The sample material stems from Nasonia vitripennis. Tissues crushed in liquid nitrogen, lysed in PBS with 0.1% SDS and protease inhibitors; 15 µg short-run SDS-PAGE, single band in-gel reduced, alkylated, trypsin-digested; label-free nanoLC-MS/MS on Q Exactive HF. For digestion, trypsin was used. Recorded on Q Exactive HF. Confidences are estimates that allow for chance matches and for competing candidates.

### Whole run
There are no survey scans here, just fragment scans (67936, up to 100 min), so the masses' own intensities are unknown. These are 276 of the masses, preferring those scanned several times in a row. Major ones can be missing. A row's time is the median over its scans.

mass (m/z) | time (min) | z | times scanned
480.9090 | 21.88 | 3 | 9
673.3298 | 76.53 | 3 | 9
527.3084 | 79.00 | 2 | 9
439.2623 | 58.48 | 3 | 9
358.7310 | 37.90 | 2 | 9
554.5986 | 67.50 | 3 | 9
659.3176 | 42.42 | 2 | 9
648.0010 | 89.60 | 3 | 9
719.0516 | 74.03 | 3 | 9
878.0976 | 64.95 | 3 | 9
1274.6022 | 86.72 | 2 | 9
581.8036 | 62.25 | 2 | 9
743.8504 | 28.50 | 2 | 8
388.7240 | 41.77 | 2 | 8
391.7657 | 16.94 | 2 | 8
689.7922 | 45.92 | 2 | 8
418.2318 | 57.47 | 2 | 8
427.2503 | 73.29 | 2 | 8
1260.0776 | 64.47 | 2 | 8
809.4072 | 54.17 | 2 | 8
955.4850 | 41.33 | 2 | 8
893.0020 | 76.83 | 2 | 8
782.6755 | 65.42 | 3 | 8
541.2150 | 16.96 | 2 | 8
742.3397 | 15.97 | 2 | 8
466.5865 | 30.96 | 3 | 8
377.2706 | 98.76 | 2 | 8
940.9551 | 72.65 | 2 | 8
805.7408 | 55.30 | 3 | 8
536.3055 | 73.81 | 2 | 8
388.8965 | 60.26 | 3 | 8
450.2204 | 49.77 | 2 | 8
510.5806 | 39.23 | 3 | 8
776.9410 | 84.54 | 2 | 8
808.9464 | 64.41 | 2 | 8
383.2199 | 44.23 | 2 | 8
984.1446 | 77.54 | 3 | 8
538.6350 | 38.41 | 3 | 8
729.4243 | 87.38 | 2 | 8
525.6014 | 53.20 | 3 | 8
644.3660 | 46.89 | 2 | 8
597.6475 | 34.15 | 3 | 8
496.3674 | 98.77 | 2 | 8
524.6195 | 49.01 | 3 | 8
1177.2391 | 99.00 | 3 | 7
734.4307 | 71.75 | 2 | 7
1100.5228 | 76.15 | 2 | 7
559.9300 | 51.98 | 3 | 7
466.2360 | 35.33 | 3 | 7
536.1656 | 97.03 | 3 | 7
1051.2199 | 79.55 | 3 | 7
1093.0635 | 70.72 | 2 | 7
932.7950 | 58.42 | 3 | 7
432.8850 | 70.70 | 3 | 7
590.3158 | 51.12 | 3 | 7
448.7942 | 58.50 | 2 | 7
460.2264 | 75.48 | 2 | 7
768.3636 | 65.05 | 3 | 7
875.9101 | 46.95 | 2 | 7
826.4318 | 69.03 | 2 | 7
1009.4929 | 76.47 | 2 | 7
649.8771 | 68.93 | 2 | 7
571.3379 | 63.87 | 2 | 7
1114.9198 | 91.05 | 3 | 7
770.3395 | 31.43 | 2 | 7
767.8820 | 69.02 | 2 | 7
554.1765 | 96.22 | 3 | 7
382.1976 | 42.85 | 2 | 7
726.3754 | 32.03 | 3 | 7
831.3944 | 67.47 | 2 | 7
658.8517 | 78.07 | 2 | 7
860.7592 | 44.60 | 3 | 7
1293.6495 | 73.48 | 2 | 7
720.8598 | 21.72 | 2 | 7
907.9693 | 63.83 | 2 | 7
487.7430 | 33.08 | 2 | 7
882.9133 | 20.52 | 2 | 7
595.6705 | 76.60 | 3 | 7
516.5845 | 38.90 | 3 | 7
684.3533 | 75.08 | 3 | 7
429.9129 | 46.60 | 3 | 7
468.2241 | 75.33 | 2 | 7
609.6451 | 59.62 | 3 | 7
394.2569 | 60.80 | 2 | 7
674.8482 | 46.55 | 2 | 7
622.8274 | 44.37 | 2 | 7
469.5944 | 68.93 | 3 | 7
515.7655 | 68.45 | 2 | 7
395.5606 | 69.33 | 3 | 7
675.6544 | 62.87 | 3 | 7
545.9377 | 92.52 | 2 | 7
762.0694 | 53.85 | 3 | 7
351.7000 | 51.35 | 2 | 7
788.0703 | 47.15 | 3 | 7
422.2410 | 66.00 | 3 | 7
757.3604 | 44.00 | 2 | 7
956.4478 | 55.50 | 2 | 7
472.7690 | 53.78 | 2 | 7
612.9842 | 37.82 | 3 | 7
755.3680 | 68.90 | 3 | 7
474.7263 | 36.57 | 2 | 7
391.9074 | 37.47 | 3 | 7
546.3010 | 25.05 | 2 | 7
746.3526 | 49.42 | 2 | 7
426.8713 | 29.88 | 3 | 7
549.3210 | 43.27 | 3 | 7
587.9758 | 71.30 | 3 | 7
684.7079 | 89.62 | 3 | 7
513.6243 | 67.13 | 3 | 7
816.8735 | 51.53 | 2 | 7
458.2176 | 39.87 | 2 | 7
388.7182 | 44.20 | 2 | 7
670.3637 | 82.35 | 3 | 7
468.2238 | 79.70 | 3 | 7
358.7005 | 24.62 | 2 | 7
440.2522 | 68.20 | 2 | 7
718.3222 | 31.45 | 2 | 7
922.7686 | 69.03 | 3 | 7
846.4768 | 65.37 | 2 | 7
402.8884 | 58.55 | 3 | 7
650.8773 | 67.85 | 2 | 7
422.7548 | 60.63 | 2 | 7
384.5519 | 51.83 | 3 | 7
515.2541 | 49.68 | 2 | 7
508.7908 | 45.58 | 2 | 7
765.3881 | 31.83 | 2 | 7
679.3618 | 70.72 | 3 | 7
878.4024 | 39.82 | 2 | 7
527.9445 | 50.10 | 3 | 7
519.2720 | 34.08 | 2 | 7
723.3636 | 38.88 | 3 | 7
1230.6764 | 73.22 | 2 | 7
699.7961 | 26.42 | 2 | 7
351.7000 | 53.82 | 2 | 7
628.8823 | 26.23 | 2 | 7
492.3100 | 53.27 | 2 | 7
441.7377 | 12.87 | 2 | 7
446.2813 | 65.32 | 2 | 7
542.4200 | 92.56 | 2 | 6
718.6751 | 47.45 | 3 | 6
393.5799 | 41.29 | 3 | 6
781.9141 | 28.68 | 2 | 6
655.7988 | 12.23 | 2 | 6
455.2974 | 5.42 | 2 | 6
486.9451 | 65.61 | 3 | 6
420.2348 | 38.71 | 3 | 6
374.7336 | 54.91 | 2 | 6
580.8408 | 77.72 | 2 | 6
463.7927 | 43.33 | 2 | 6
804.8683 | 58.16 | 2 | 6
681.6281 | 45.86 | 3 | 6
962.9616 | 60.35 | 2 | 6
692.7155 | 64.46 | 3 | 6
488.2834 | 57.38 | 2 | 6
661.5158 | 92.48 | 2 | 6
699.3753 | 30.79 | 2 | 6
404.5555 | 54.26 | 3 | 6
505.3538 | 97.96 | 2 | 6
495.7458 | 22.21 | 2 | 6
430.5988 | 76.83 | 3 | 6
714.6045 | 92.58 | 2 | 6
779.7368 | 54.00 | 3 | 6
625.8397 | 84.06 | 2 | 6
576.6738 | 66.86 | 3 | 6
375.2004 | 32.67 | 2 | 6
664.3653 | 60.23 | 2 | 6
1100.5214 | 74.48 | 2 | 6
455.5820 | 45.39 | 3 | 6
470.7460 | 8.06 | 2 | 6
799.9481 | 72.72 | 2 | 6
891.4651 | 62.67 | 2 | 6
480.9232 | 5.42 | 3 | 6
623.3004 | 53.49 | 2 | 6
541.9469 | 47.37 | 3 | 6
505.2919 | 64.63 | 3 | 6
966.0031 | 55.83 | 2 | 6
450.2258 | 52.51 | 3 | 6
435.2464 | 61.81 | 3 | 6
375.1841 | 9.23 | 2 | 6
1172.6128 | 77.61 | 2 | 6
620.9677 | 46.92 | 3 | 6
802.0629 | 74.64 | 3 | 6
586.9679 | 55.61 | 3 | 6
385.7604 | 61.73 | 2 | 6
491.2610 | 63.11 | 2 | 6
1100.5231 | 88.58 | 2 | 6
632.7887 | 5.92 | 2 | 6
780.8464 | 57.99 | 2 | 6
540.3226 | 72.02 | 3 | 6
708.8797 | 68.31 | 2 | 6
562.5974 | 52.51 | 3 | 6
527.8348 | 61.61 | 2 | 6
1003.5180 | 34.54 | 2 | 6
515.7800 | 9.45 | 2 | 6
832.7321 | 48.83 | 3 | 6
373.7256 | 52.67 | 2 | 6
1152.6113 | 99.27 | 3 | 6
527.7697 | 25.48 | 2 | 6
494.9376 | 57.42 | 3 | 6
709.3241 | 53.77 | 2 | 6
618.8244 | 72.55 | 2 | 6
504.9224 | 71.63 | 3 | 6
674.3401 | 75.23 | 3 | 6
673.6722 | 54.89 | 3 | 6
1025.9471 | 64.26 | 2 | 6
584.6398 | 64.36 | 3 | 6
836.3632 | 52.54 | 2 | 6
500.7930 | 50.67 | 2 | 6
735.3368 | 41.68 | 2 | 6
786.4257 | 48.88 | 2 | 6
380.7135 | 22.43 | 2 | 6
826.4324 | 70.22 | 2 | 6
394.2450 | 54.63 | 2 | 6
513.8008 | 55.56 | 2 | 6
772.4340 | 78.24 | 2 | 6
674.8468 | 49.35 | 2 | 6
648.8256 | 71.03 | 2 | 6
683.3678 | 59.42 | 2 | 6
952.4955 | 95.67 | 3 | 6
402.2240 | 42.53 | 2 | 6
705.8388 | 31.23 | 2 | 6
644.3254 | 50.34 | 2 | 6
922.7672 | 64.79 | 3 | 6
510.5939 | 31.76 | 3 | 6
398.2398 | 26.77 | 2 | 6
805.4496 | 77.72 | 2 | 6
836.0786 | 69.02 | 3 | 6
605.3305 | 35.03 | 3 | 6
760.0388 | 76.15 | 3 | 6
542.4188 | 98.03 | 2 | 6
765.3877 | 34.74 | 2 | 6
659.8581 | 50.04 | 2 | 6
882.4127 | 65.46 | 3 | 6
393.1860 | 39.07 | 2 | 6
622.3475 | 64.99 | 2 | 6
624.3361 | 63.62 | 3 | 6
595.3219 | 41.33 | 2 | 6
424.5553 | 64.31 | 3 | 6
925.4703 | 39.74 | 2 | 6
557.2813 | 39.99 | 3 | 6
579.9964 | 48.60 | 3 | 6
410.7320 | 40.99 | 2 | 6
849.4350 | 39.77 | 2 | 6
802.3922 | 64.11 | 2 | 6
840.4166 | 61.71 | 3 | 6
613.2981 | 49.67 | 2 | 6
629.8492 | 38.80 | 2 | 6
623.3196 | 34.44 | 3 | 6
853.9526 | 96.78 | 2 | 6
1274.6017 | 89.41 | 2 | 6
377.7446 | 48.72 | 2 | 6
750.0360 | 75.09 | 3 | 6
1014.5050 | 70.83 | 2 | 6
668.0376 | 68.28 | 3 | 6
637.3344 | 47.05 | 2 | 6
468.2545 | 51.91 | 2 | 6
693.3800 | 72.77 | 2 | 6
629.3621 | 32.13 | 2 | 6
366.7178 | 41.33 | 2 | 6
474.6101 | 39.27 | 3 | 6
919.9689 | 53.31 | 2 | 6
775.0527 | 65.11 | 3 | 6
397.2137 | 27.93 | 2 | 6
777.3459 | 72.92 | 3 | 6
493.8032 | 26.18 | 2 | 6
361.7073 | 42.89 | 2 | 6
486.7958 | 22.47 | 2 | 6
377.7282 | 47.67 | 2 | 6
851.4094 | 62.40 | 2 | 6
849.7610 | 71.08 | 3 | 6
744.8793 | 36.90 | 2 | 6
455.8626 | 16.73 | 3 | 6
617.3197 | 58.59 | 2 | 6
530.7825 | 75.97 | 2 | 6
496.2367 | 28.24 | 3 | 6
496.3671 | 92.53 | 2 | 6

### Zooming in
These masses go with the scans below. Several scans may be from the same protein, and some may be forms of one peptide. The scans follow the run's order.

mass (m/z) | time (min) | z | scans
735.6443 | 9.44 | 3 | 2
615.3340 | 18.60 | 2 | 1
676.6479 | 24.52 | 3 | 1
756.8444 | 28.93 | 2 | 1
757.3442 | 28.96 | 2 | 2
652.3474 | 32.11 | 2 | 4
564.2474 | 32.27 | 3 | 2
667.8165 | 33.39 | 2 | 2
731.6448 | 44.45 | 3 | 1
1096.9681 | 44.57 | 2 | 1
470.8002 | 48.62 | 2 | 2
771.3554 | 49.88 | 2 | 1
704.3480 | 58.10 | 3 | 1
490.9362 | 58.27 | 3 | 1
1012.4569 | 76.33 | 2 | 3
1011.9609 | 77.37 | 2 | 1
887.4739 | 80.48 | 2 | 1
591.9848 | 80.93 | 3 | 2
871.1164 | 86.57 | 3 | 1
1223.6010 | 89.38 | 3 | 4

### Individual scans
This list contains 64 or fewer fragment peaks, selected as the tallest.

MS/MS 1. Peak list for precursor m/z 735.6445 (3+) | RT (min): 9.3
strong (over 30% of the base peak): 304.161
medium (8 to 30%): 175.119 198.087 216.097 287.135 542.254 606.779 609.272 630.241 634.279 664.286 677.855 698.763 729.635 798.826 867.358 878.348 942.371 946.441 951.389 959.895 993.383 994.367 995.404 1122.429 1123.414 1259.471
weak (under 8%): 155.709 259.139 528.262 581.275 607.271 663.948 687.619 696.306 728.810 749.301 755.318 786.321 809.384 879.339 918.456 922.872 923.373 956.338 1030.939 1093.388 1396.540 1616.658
Candidates, best first:
- GSAAGQHSLHHEDEDSGADER | 99%
From: FCH and double SH3 domains protein 2 (A0A7M7J2Z3)
Peaks accounted for: 175.119 is y1, 304.161 is y2, 634.279 is y6, 749.301 is y7, 878.348 is y8, 993.383 is y9, 1122.429 is y10, 1259.471 is y11, 630.241 is y11++, 1396.540 is y12, 698.763 is y12++, 755.318 is y13++, 798.826 is y14++, 867.358 is y15++, 959.895 is y17++, 995.404 is y18++, 663.948 is y18+++, 1030.939 is y19++, 216.097 is b3, 287.135 is b4, 609.272 is b7, 696.306 is b8, 809.384 is b9, 946.441 is b10, 542.254 is b11++, 606.779 is b12++, 664.286 is b13++, 728.810 is b14++, 786.321 is b15++, 951.389 is b19++, 922.872 is y16-NH3++, 198.087 is b3-H2O, 942.371 is b19-H2O++, 259.139 is a4, 581.275 is a7, 918.456 is a10, 729.635 is precursor-H2O+++, 923.373 is y16-NH3++ M+1

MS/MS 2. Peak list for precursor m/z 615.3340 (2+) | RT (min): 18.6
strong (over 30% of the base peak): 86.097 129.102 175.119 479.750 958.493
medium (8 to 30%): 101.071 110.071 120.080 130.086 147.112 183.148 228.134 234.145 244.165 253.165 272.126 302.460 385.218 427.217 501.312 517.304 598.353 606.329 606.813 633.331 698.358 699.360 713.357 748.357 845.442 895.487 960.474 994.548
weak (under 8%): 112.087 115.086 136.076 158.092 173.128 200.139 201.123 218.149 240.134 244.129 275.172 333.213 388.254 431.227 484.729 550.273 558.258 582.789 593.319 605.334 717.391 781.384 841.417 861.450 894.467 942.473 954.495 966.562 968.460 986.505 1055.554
Candidates, best first:
- IRDQAEQLTR | 99%
From: FCH and double SH3 domains protein 2 (A0A7M7J2Z3)
Peaks accounted for: 175.119 is y1, 517.304 is y4, 717.391 is y6, 845.442 is y7, 960.474 is y8, 385.218 is b3, 713.357 is b6, 841.417 is b7, 954.495 is b8, 1055.554 is b9, 158.092 is y1-NH3, 942.473 is y8-H2O, 550.273 is y9-NH3++, 253.165 is b2-NH3, 606.329 is precursor-H2O++, 606.813 is precursor-NH3++, 86.097 is imm(L/I), 101.071 is imm(Q), 112.087 is imm(R-NH3)
Probable co-eluting peptide: DGVPIDSKNER/2 at m/z 615.31, with 272.126 is b3, 633.331 is y5, 748.357 is y6, 958.493 is y8

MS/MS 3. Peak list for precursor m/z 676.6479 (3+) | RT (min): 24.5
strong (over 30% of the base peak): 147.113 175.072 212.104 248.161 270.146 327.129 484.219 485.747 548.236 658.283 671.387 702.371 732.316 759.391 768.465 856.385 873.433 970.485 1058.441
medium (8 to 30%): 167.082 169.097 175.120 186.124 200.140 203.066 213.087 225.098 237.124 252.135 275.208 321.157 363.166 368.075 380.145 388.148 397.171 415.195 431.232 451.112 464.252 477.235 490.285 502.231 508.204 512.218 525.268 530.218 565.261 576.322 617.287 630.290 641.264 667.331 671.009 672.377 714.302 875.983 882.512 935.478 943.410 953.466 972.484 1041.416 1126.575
Candidates, best first:
- DSGQKTDPNDPNGPDLETK | 90%
From: FCH and double SH3 domains protein 2 (A0A7M7J2Z3)
Peaks accounted for: 147.113 is y1, 248.161 is y2, 490.285 is y4, 702.371 is y6, 759.391 is y7, 873.433 is y8, 970.485 is y9, 485.747 is y9++, 203.066 is b2, 388.148 is b4, 617.287 is b6, 732.316 is b7, 943.410 is b9, 1058.441 is b10, 953.466 is y9-NH3, 477.235 is y9-NH3++, 714.302 is b7-H2O, 1041.416 is b10-NH3, 175.072 is a2, 212.104 is int. PN, 213.087 is int. DP, 327.129 is int. DPN

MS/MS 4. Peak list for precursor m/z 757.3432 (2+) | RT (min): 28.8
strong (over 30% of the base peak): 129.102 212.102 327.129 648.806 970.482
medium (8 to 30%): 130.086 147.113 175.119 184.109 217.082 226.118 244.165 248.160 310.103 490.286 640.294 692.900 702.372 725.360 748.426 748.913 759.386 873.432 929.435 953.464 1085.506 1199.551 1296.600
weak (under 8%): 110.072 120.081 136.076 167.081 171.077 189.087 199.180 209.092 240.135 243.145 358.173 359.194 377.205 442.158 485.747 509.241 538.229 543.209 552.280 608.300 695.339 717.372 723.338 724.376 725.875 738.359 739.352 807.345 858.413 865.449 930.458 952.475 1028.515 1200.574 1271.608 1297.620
Candidates, best first:
- TDPNDPNGPDLETK as its M+1 isotope | 99%
From: FCH and double SH3 domains protein 2 (A0A7M7J2Z3)
Peaks accounted for: 147.113 is y1, 248.160 is y2, 377.205 is y3, 490.286 is y4, 702.372 is y6, 759.386 is y7, 873.432 is y8, 970.482 is y9, 485.747 is y9++, 1085.506 is y10, 1199.551 is y11, 1296.600 is y12, 648.806 is y12++, 217.082 is b2, 543.209 is b5, 129.102 is y1-H2O, 130.086 is y1-NH3, 359.194 is y3-H2O, 952.475 is y9-H2O, 953.464 is y9-NH3, 640.294 is y12-NH3++, 189.087 is a2, 184.109 is int. PN-CO, 212.102 is int. PN, 327.129 is int. DPN, 442.158 is int. DPND

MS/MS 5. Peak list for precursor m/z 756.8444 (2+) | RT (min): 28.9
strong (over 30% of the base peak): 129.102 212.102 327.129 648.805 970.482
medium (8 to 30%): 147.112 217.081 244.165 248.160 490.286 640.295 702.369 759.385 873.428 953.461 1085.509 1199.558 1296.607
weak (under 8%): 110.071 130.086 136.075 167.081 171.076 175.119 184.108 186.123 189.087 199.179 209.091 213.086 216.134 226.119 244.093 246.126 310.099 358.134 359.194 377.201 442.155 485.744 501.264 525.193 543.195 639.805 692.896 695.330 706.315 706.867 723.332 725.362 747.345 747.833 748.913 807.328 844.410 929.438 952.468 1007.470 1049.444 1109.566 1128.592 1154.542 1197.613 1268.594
Compared with scan 3, the neutral mass is about 515.25 Da lighter. The peaks in common include that scan's y1, y2, y4, y6, y7, y8, y9 and y9++.
Candidates, best first:
- TDPNDPNGPDLETK | 99%
From: FCH and double SH3 domains protein 2 (A0A7M7J2Z3)
Peaks accounted for: 147.112 is y1, 248.160 is y2, 377.201 is y3, 490.286 is y4, 702.369 is y6, 759.385 is y7, 873.428 is y8, 970.482 is y9, 485.744 is y9++, 1085.509 is y10, 1199.558 is y11, 1296.607 is y12, 648.805 is y12++, 706.315 is y13++, 217.081 is b2, 129.102 is y1-H2O, 130.086 is y1-NH3, 359.194 is y3-H2O, 952.468 is y9-H2O, 953.461 is y9-NH3, 639.805 is y12-H2O++, 640.295 is y12-NH3++, 525.193 is b5-H2O, 189.087 is a2, 747.833 is precursor-H2O++, 184.108 is int. PN-CO, 212.102 is int. PN, 213.086 is int. DP, 327.129 is int. DPN, 442.155 is int. DPND

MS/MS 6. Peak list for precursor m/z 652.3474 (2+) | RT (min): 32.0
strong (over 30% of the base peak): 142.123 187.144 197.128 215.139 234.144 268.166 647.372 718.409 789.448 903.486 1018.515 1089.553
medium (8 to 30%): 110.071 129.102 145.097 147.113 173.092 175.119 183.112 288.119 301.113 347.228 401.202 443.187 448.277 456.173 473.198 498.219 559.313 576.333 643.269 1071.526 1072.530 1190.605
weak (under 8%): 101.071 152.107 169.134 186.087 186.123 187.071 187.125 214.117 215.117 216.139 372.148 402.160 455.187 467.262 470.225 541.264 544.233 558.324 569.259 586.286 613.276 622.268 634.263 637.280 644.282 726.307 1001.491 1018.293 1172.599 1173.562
Candidates, best first:
- ITADNAAAQTLSK | 99%
From: FCH and double SH3 domains protein 2 (A0A7M7J2Z3)
Peaks accounted for: 147.113 is y1, 234.144 is y2, 347.228 is y3, 448.277 is y4, 576.333 is y5, 647.372 is y6, 718.409 is y7, 789.448 is y8, 903.486 is y9, 1018.515 is y10, 1089.553 is y11, 1190.605 is y12, 215.139 is b2, 401.202 is b4, 586.286 is b6, 129.102 is y1-H2O, 558.324 is y5-H2O, 559.313 is y5-NH3, 1001.491 is y10-NH3, 1072.530 is y11-NH3, 1172.599 is y12-H2O, 197.128 is b2-H2O, 268.166 is b3-H2O, 498.219 is b5-NH3, 569.259 is b6-NH3, 187.144 is a2, 145.097 is int. TA-CO, 173.092 is int. TA, 186.087 is int. NA, 187.071 is int. AD, 214.117 is int. AAA, 288.119 is int. TAD, 301.113 is int. ADN, 372.148 is int. ADNA, 402.160 is int. TADN, 101.071 is imm(Q)

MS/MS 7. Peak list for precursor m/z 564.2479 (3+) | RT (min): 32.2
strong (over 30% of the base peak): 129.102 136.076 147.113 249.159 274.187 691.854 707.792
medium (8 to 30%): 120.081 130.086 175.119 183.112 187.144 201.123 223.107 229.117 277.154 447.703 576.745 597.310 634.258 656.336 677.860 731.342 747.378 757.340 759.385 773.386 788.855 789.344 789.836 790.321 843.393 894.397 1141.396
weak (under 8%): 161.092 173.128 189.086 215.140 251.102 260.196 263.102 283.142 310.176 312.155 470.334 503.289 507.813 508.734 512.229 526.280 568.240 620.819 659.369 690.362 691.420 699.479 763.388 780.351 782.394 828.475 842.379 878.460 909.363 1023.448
Candidates, best first:
- LYFDEEHC[Carbamidomethyl]AHDVR | 99%
From: FCH and double SH3 domains protein 2 (A0A7M7J2Z3)
Peaks accounted for: 175.119 is y1, 274.187 is y2, 597.310 is y5, 757.340 is y6, 894.397 is y7, 447.703 is y7++, 1023.448 is y8, 512.229 is y8++, 576.745 is y9++, 634.258 is y10++, 707.792 is y11++, 277.154 is b2, 249.159 is a2, 263.102 is int. FD, 120.081 is imm(F), 136.076 is imm(Y)

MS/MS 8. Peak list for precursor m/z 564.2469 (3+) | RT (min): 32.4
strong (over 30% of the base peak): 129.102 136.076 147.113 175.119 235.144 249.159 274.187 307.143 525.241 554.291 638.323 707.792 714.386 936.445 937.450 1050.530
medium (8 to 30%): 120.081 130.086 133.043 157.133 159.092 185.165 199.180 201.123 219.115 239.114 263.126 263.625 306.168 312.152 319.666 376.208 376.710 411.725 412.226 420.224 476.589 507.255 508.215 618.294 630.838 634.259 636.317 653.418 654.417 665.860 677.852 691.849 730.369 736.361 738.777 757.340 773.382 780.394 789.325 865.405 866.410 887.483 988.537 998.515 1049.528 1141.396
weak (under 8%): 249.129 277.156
Same precursor as scan 7 and at about the same time. Recurring here: that scan's b2, y1, y2, y6, y10++ and y11++.
Candidates, best first:
- LYFDEEHC[Carbamidomethyl]AHDVR | 99%
From: FCH and double SH3 domains protein 2 (A0A7M7J2Z3)
Peaks accounted for: 175.119 is y1, 274.187 is y2, 757.340 is y6, 634.259 is y10++, 707.792 is y11++, 789.325 is y12++, 277.156 is b2, 249.159 is a2, 120.081 is imm(F), 133.043 is imm(C(cam)), 136.076 is imm(Y)
Probable co-eluting peptide: KDGSHILAETQSLC[Carbamidomethyl]K/3 at m/z 562.95, with 147.113 is y1, 307.143 is y2, 420.224 is y3, 507.255 is y4, 525.241 is b5, 638.323 is b6, 736.361 is y6, 865.405 is y7, 936.445 is y8, 1049.528 is y9

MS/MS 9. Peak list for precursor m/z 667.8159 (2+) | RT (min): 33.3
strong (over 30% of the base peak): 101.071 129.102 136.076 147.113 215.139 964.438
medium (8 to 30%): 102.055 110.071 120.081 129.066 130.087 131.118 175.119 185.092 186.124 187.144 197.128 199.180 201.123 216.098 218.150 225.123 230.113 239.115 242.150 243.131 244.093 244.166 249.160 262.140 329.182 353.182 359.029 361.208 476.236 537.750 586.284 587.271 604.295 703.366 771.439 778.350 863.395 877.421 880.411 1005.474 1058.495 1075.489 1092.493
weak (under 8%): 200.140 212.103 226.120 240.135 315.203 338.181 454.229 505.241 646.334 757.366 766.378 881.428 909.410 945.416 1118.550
Candidates, best first:
- ELQTC[Carbamidomethyl]VQDVDK | 99%
From: FCH and double SH3 domains protein 2 (A0A7M7J2Z3)
Peaks accounted for: 147.113 is y1, 262.140 is y2, 361.208 is y3, 476.236 is y4, 604.295 is y5, 703.366 is y6, 863.395 is y7, 964.438 is y8, 1092.493 is y9, 243.131 is b2, 129.102 is y1-H2O, 130.087 is y1-NH3, 586.284 is y5-H2O, 587.271 is y5-NH3, 1075.489 is y9-NH3, 537.750 is y9-H2O++, 225.123 is b2-H2O, 353.182 is b3-H2O, 454.229 is b4-H2O, 102.055 is a1, 215.139 is a2, 101.071 is imm(Q)

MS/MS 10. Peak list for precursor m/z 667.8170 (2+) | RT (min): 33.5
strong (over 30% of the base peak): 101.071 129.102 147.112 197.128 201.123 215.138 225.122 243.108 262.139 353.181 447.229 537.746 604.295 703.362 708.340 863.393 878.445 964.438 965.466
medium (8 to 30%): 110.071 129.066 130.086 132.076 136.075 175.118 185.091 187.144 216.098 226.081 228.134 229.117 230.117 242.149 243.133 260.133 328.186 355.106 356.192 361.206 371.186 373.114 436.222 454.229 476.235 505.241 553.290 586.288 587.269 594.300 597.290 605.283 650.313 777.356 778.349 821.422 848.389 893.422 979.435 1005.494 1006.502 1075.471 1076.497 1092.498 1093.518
Same precursor as scan 9 and at about the same time. Recurring here: scan 9's y2, y3, y4, y5, y6, y7, y8 and y9.
Candidates, best first:
- ELQTC[Carbamidomethyl]VQDVDK | 99%
From: FCH and double SH3 domains protein 2 (A0A7M7J2Z3)
Peaks accounted for: 147.112 is y1, 262.139 is y2, 361.206 is y3, 476.235 is y4, 604.295 is y5, 703.362 is y6, 863.393 is y7, 964.438 is y8, 1092.498 is y9, 243.133 is b2, 371.186 is b3, 129.102 is y1-H2O, 130.086 is y1-NH3, 586.288 is y5-H2O, 587.269 is y5-NH3, 1075.471 is y9-NH3, 537.746 is y9-H2O++, 225.122 is b2-H2O, 353.181 is b3-H2O, 454.229 is b4-H2O, 215.138 is a2, 101.071 is imm(Q)
Probable co-eluting peptide: GANQSGINFGNTR/2 at m/z 668.32, with 129.066 is b2, 175.118 is y1, 243.108 is b3, 447.229 is y4, 594.300 is y5, 708.340 is y6, 821.422 is y7, 878.445 is y8

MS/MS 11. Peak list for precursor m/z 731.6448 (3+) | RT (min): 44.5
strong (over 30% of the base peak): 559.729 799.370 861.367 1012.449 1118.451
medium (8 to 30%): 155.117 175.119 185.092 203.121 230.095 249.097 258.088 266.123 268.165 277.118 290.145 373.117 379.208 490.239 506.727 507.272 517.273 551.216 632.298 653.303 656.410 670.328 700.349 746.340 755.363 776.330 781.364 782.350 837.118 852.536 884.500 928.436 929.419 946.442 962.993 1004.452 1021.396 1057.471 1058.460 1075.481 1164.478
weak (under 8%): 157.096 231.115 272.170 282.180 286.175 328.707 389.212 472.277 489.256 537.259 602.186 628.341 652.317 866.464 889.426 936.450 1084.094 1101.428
Candidates, best first:
- QHIQYEFEPC[Carbamidomethyl]DNDQVDR | 99%
From: FCH and double SH3 domains protein 2 (A0A7M7J2Z3)
Peaks accounted for: 175.119 is y1, 290.145 is y2, 389.212 is y3, 517.273 is y4, 632.298 is y5, 746.340 is y6, 861.367 is y7, 1021.396 is y8, 1118.451 is y9, 559.729 is y9++, 266.123 is b2, 379.208 is b3, 670.328 is b5, 799.370 is b6, 946.442 is b7, 1075.481 is b8, 1101.428 is y9-NH3, 551.216 is y9-NH3++, 249.097 is b2-NH3, 489.256 is b4-H2O, 490.239 is b4-NH3, 652.317 is b5-H2O, 653.303 is b5-NH3, 781.364 is b6-H2O, 782.350 is b6-NH3, 928.436 is b7-H2O, 929.419 is b7-NH3, 1057.471 is b8-H2O, 1058.460 is b8-NH3, 230.095 is int. PC[Carbamidomethyl]-CO, 258.088 is int. PC[Carbamidomethyl], 277.118 is int. EF, 373.117 is int. PC[Carbamidomethyl]D, 602.186 is int. PC[Carbamidomethyl]DND

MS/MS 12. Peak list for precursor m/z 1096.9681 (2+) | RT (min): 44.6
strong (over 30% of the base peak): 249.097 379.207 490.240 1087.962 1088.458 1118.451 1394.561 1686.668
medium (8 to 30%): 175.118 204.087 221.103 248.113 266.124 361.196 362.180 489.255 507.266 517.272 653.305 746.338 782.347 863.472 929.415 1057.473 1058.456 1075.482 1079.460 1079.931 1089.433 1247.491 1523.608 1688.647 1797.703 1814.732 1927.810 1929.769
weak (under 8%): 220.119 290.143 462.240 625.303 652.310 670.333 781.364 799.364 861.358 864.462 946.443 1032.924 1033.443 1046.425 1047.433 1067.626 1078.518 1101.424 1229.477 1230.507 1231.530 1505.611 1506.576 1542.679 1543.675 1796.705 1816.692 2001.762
Same neutral mass as scan 11, at another charge and at about the same time. The peaks in common include that scan's b7, b8, y1, y2, y4, y6, y7 and y9.
Candidates, best first:
- QHIQYEFEPC[Carbamidomethyl]DNDQVDR | 99%
From: FCH and double SH3 domains protein 2 (A0A7M7J2Z3)
Peaks accounted for: 175.118 is y1, 290.143 is y2, 517.272 is y4, 746.338 is y6, 861.358 is y7, 1118.451 is y9, 1247.491 is y10, 1394.561 is y11, 1523.608 is y12, 1686.668 is y13, 1814.732 is y14, 1927.810 is y15, 266.124 is b2, 379.207 is b3, 507.266 is b4, 670.333 is b5, 799.364 is b6, 946.443 is b7, 1075.482 is b8, 1101.424 is y9-NH3, 1229.477 is y10-H2O, 1506.576 is y12-NH3, 1796.705 is y14-H2O, 1797.703 is y14-NH3, 248.113 is b2-H2O, 249.097 is b2-NH3, 361.196 is b3-H2O, 362.180 is b3-NH3, 489.255 is b4-H2O, 490.240 is b4-NH3, 653.305 is b5-NH3, 781.364 is b6-H2O, 782.347 is b6-NH3, 929.415 is b7-NH3, 1057.473 is b8-H2O, 1058.456 is b8-NH3, 1087.962 is precursor-H2O++, 1088.458 is precursor-NH3++

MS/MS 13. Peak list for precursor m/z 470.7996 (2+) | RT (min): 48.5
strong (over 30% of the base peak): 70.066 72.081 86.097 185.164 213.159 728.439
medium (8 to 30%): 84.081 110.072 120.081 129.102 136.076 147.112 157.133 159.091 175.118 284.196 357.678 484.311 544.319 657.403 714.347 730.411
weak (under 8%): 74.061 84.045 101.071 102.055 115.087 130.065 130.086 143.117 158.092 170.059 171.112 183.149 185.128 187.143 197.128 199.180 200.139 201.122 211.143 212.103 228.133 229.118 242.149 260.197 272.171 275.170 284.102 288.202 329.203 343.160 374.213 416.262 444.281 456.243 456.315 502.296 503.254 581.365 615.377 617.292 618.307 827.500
Candidates, best first:
- LVALQQLR | 99%
From: FCH and double SH3 domains protein 2 (A0A7M7J2Z3)
Peaks accounted for: 175.118 is y1, 288.202 is y2, 416.262 is y3, 544.319 is y4, 657.403 is y5, 329.203 is y5++, 728.439 is y6, 827.500 is y7, 213.159 is b2, 284.196 is b3, 158.092 is y1-NH3, 185.164 is a2, 143.117 is int. VA-CO, 157.133 is int. AL-CO, 171.112 is int. VA, 185.128 is int. AL, 242.149 is int. LQ, 72.081 is imm(V), 84.045 is imm(Q-NH3), 86.097 is imm(L/I), 101.071 is imm(Q)
Probable co-eluting peptide: KIEIPLPNEQAR/3 at m/z 469.94, with 374.213 is y3, 484.311 is b4, 503.254 is y4, 581.365 is b5, 714.347 is y6

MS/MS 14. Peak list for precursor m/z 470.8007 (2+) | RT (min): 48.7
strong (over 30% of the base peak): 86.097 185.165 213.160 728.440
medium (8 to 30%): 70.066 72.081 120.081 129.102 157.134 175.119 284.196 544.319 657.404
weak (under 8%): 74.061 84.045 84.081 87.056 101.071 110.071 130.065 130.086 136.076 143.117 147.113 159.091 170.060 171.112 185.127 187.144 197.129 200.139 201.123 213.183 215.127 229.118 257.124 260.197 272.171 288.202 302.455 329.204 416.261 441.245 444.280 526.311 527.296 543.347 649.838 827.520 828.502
The same precursor as scan 13 and at about the same time. The peaks in common include that scan's b3, y1, y2, y3, y4, y5, y5++ and y6.
Candidates, best first:
- LVALQQLR | 99%
From: FCH and double SH3 domains protein 2 (A0A7M7J2Z3)
Peaks accounted for: 175.119 is y1, 288.202 is y2, 416.261 is y3, 544.319 is y4, 657.404 is y5, 329.204 is y5++, 728.440 is y6, 213.160 is b2, 284.196 is b3, 526.311 is y4-H2O, 527.296 is y4-NH3, 185.165 is a2, 143.117 is int. VA-CO, 157.134 is int. AL-CO, 171.112 is int. VA, 185.127 is int. AL, 257.124 is int. QQ, 441.245 is int. ALQQ, 72.081 is imm(V), 84.045 is imm(Q-NH3), 86.097 is imm(L/I), 101.071 is imm(Q)

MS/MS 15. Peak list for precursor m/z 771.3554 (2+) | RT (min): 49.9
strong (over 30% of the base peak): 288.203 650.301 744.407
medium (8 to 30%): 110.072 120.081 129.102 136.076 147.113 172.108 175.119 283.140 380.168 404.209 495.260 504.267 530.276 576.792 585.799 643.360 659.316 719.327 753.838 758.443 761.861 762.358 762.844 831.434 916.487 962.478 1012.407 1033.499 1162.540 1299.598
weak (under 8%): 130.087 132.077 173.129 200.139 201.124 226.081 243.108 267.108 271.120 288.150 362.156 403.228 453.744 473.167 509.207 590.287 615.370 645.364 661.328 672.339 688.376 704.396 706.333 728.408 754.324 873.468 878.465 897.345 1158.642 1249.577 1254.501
Candidates, best first:
- NQHEC[Carbamidomethyl]DLLEDIR | 99%
From: FCH and double SH3 domains protein 2 (A0A7M7J2Z3)
Peaks accounted for: 175.119 is y1, 288.203 is y2, 403.228 is y3, 645.364 is y5, 758.443 is y6, 873.468 is y7, 1033.499 is y8, 1162.540 is y9, 1299.598 is y10, 650.301 is y10++, 243.108 is b2, 380.168 is b3, 509.207 is b4, 897.345 is b7, 1254.501 is b10, 226.081 is b2-NH3, 362.156 is b3-H2O, 762.358 is precursor-H2O++, 762.844 is precursor-NH3++, 110.072 is imm(H)

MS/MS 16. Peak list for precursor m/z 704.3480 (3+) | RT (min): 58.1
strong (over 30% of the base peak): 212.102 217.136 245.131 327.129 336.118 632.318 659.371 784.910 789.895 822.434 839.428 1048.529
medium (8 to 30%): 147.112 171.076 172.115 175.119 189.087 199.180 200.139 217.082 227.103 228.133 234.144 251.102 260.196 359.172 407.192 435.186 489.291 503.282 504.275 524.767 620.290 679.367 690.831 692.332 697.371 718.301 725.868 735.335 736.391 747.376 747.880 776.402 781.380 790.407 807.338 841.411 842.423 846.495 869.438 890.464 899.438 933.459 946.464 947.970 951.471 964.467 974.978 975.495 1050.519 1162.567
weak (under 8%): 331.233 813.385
Relative to scan 5, this peptide measures about 598.35 Da heavier. The peaks in common include that scan's b2 and y1. Shifted by that mass, divided by the ion's charge: scan 5's y2 to 846.495 (y7 here), y9++ to 784.910 (y14++ here), y12++ to 947.970 (y17++ here).
Candidates, best first:
- TDPNDPNGPDLETKIDELK | 90%
From: FCH and double SH3 domains protein 2 (A0A7M7J2Z3)
Peaks accounted for: 147.112 is y1, 260.196 is y2, 846.495 is y7, 679.367 is y12++, 736.391 is y13++, 784.910 is y14++, 842.423 is y15++, 899.438 is y16++, 947.970 is y17++, 632.318 is y17+++, 217.082 is b2, 776.402 is y14-NH3++, 189.087 is a2

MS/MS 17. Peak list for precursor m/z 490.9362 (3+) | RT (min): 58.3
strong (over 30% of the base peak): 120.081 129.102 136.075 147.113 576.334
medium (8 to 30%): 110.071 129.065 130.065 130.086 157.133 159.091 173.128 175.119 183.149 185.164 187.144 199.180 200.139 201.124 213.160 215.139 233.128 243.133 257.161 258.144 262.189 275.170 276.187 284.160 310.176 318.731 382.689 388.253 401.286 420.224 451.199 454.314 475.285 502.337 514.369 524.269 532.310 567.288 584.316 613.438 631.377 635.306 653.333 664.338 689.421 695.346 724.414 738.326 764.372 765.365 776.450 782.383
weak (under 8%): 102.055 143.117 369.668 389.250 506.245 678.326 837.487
Candidates, best first:
- KGSFFQSITSLQK | 99%
From: FCH and double SH3 domains protein 2 (A0A7M7J2Z3)
Peaks accounted for: 147.113 is y1, 275.170 is y2, 388.253 is y3, 475.285 is y4, 576.334 is y5, 689.421 is y6, 776.450 is y7, 420.224 is b4, 567.288 is b5, 695.346 is b6, 782.383 is b7, 129.102 is y1-H2O, 130.086 is y1-NH3, 257.161 is y2-H2O, 258.144 is y2-NH3, 678.326 is b6-NH3, 764.372 is b7-H2O, 765.365 is b7-NH3, 382.689 is b7-H2O++, 173.128 is int. SI-CO, 187.144 is int. IT-CO, 201.124 is int. SI, 215.139 is int. IT, 120.081 is imm(F)

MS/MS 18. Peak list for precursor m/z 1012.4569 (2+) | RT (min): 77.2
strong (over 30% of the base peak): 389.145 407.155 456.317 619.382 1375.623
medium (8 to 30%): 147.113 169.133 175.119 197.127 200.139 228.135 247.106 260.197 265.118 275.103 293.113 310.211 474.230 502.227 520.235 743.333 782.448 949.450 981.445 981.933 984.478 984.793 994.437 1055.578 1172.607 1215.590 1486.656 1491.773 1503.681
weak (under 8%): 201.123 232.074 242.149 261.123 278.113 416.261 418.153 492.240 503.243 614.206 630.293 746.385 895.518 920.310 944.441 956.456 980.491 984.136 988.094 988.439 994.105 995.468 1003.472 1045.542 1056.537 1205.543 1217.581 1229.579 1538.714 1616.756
Candidates, best first:
- EYNIQC[Carbamidomethyl]C[Carbamidomethyl]C[Carbamidomethyl]LYYPVLK as its M+1 isotope | 99%
From: FCH and double SH3 domains protein 2 (A0A7M7J2Z3)
Peaks accounted for: 147.113 is y1, 260.197 is y2, 456.317 is y4, 619.382 is y5, 782.448 is y6, 895.518 is y7, 1215.590 is y9, 1375.623 is y10, 1503.681 is y11, 1616.756 is y12, 293.113 is b2, 407.155 is b3, 520.235 is b4, 1486.656 is y11-NH3, 275.103 is b2-H2O, 389.145 is b3-H2O, 502.227 is b4-H2O, 630.293 is b5-H2O, 265.118 is a2, 169.133 is int. PV-CO, 197.127 is int. PV, 200.139 is int. NI-CO, 228.135 is int. NI, 242.149 is int. IQ, 261.123 is int. YP, 278.113 is int. YN, 310.211 is int. PVL

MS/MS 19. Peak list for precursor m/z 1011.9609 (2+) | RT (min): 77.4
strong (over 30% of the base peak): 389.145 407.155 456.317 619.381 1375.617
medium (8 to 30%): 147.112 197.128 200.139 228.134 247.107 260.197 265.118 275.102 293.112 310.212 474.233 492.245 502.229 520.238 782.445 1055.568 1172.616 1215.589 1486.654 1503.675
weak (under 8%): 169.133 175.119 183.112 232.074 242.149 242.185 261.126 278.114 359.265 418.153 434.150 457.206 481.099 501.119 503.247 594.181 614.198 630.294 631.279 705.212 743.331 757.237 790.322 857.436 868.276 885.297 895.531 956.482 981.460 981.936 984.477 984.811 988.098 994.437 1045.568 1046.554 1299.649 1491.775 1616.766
Candidates, best first:
- EYNIQC[Carbamidomethyl]C[Carbamidomethyl]C[Carbamidomethyl]LYYPVLK | 99%
From: FCH and double SH3 domains protein 2 (A0A7M7J2Z3)
Peaks accounted for: 147.112 is y1, 260.197 is y2, 359.265 is y3, 456.317 is y4, 619.381 is y5, 782.445 is y6, 895.531 is y7, 1215.589 is y9, 1375.617 is y10, 1503.675 is y11, 1616.766 is y12, 293.112 is b2, 407.155 is b3, 520.238 is b4, 242.185 is y2-H2O, 1486.654 is y11-NH3, 275.102 is b2-H2O, 389.145 is b3-H2O, 502.229 is b4-H2O, 790.322 is b6-H2O, 265.118 is a2, 492.245 is a4, 169.133 is int. PV-CO, 197.128 is int. PV, 200.139 is int. NI-CO, 228.134 is int. NI, 242.149 is int. IQ, 278.114 is int. YN, 310.212 is int. PVL, 434.150 is int. C[Carbamidomethyl]C[Carbamidomethyl]L, 481.099 is int. C[Carbamidomethyl]C[Carbamidomethyl]C[Carbamidomethyl], 594.181 is int. C[Carbamidomethyl]C[Carbamidomethyl]C[Carbamidomethyl]L

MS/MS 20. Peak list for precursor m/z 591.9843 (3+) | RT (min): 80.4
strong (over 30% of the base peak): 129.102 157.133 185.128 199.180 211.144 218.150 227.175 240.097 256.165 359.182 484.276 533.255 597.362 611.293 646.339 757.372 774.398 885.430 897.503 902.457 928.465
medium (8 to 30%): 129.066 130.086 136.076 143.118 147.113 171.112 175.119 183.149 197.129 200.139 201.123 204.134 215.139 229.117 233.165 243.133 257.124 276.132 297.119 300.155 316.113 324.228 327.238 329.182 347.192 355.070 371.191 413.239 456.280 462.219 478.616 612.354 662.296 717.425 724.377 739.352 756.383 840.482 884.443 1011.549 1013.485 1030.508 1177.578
Candidates, best first:
- LAAVEIFQQQIADEAK | 99%
From: FCH and double SH3 domains protein 2 (A0A7M7J2Z3)
Peaks accounted for: 147.113 is y1, 218.150 is y2, 347.192 is y3, 462.219 is y4, 533.255 is y5, 646.339 is y6, 774.398 is y7, 902.457 is y8, 1030.508 is y9, 1177.578 is y10, 185.128 is b2, 256.165 is b3, 484.276 is b5, 597.362 is b6, 129.102 is y1-H2O, 130.086 is y1-NH3, 200.139 is y2-H2O, 201.123 is y2-NH3, 329.182 is y3-H2O, 756.383 is y7-H2O, 757.372 is y7-NH3, 884.443 is y8-H2O, 885.430 is y8-NH3, 1013.485 is y9-NH3, 157.133 is a2, 456.280 is a5, 143.118 is int. AV-CO, 171.112 is int. AV, 215.139 is int. EI-CO, 229.117 is int. VE, 243.133 is int. EI, 257.124 is int. QQ, 276.132 is int. FQ, 300.155 is int. AVE, 316.113 is int. ADE, 371.191 is int. AAVE, 413.239 is int. AVEI

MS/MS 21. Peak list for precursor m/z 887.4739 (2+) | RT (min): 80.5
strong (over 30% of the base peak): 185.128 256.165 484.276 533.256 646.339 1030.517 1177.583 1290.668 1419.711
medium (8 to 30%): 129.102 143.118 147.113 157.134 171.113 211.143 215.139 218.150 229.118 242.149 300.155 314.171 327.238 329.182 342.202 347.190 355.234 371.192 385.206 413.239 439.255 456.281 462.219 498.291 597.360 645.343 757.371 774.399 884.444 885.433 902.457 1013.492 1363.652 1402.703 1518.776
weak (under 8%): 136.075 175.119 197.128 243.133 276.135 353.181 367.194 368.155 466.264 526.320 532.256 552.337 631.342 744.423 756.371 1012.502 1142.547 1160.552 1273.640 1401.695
The same neutral mass as scan 20, in a different charge state and at about the same time. The peaks in common include that scan's y3, y4, y5, y6, y7, y8, y9 and y10.
Candidates, best first:
- LAAVEIFQQQIADEAK | 99%
From: FCH and double SH3 domains protein 2 (A0A7M7J2Z3)
Peaks accounted for: 147.113 is y1, 218.150 is y2, 347.190 is y3, 462.219 is y4, 533.256 is y5, 646.339 is y6, 774.399 is y7, 902.457 is y8, 1030.517 is y9, 1177.583 is y10, 1290.668 is y11, 1419.711 is y12, 1518.776 is y13, 185.128 is b2, 256.165 is b3, 355.234 is b4, 484.276 is b5, 597.360 is b6, 744.423 is b7, 129.102 is y1-H2O, 329.182 is y3-H2O, 757.371 is y7-NH3, 884.444 is y8-H2O, 885.433 is y8-NH3, 1012.502 is y9-H2O, 1013.492 is y9-NH3, 1160.552 is y10-NH3, 1273.640 is y11-NH3, 1401.695 is y12-H2O, 466.264 is b5-H2O, 157.134 is a2, 327.238 is a4, 456.281 is a5, 143.118 is int. AV-CO, 171.113 is int. AV, 215.139 is int. EI-CO, 229.118 is int. VE, 242.149 is int. QI, 243.133 is int. EI, 276.135 is int. FQ, 300.155 is int. AVE, 342.202 is int. VEI, 371.192 is int. AAVE, 413.239 is int. AVEI, 1402.703 is y12-H2O M+1

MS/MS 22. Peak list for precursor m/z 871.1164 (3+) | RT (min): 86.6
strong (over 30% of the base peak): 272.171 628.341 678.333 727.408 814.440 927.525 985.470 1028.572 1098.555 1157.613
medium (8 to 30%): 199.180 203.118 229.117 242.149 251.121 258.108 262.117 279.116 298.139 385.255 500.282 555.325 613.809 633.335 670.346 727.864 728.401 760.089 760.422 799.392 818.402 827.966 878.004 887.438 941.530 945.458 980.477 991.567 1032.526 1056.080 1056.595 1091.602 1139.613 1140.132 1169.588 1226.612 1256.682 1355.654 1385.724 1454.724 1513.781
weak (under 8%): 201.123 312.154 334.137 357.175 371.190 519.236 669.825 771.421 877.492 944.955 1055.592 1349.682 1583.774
Candidates, best first:
- KGGVNVDEWLQEVETLSVQDIPR | 99%
From: FCH and double SH3 domains protein 2 (A0A7M7J2Z3)
Peaks accounted for: 272.171 is y2, 385.255 is y3, 500.282 is y4, 628.341 is y5, 727.408 is y6, 814.440 is y7, 927.525 is y8, 1028.572 is y9, 1157.613 is y10, 1256.682 is y11, 1385.724 is y12, 1513.781 is y13, 555.325 is b6, 670.346 is b7, 799.392 is b8, 985.470 is b9, 1098.555 is b10, 1226.612 is b11, 613.809 is b11++, 1355.654 is b12, 678.333 is b12++, 1454.724 is b13, 727.864 is b13++, 1583.774 is b14, 1139.613 is y10-H2O, 201.123 is int. LS, 229.117 is int. EV, 242.149 is int. LQ, 258.108 is int. QE, 357.175 is int. QEV, 371.190 is int. LQE

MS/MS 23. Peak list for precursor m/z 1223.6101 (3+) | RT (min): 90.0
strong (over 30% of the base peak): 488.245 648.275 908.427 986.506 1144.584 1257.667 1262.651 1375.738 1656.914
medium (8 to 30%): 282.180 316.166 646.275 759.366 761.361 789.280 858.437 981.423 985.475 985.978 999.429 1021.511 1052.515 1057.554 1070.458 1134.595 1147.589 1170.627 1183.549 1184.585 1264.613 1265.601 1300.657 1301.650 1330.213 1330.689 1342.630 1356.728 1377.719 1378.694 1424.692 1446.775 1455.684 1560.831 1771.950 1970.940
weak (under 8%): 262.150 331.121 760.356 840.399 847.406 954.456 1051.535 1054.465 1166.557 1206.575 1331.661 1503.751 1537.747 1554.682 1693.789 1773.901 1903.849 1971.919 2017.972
Candidates, best first: no reliable match

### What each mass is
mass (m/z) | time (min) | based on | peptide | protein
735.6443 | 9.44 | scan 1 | GSAAGQHSLHHEDEDSGADER | FCH and double SH3 domains protein 2 (A0A7M7J2Z3)
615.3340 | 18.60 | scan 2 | IRDQAEQLTR | FCH and double SH3 domains protein 2 (A0A7M7J2Z3)
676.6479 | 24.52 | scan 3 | DSGQKTDPNDPNGPDLETK | FCH and double SH3 domains protein 2 (A0A7M7J2Z3)
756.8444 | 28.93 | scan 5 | TDPNDPNGPDLETK | FCH and double SH3 domains protein 2 (A0A7M7J2Z3)
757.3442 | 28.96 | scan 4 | TDPNDPNGPDLETK as its M+1 isotope | FCH and double SH3 domains protein 2 (A0A7M7J2Z3)
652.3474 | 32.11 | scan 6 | ITADNAAAQTLSK | FCH and double SH3 domains protein 2 (A0A7M7J2Z3)
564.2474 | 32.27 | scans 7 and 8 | LYFDEEHC[Carbamidomethyl]AHDVR | FCH and double SH3 domains protein 2 (A0A7M7J2Z3)
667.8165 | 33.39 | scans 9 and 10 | ELQTC[Carbamidomethyl]VQDVDK | FCH and double SH3 domains protein 2 (A0A7M7J2Z3)
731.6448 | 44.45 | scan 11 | QHIQYEFEPC[Carbamidomethyl]DNDQVDR | FCH and double SH3 domains protein 2 (A0A7M7J2Z3)
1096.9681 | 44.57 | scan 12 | QHIQYEFEPC[Carbamidomethyl]DNDQVDR | FCH and double SH3 domains protein 2 (A0A7M7J2Z3)
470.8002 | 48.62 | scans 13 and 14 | LVALQQLR | FCH and double SH3 domains protein 2 (A0A7M7J2Z3)
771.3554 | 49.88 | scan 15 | NQHEC[Carbamidomethyl]DLLEDIR | FCH and double SH3 domains protein 2 (A0A7M7J2Z3)
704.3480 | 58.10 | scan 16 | TDPNDPNGPDLETKIDELK | FCH and double SH3 domains protein 2 (A0A7M7J2Z3)
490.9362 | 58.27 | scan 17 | KGSFFQSITSLQK | FCH and double SH3 domains protein 2 (A0A7M7J2Z3)
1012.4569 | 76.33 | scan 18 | EYNIQC[Carbamidomethyl]C[Carbamidomethyl]C[Carbamidomethyl]LYYPVLK as its M+1 isotope | FCH and double SH3 domains protein 2 (A0A7M7J2Z3)
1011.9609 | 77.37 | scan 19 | EYNIQC[Carbamidomethyl]C[Carbamidomethyl]C[Carbamidomethyl]LYYPVLK | FCH and double SH3 domains protein 2 (A0A7M7J2Z3)
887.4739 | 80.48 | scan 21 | LAAVEIFQQQIADEAK | FCH and double SH3 domains protein 2 (A0A7M7J2Z3)
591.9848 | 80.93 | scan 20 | LAAVEIFQQQIADEAK | FCH and double SH3 domains protein 2 (A0A7M7J2Z3)
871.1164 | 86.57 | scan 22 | KGGVNVDEWLQEVETLSVQDIPR | FCH and double SH3 domains protein 2 (A0A7M7J2Z3)
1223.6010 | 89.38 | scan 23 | unassigned | -

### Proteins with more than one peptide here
- Scans 1, 2, 3, 4, 5, 6, 7, 8, 9, 10, 11, 12, 13, 14, 15, 16, 17, 18, 19, 20, 21 and 22: 15 peptides of FCH and double SH3 domains protein 2 (A0A7M7J2Z3). These scans cover residues 29-40, 105-120, 143-153, 157-169, 183-195, 277-331, 354-385, 407-429 and 472-492 of its 1070 residues.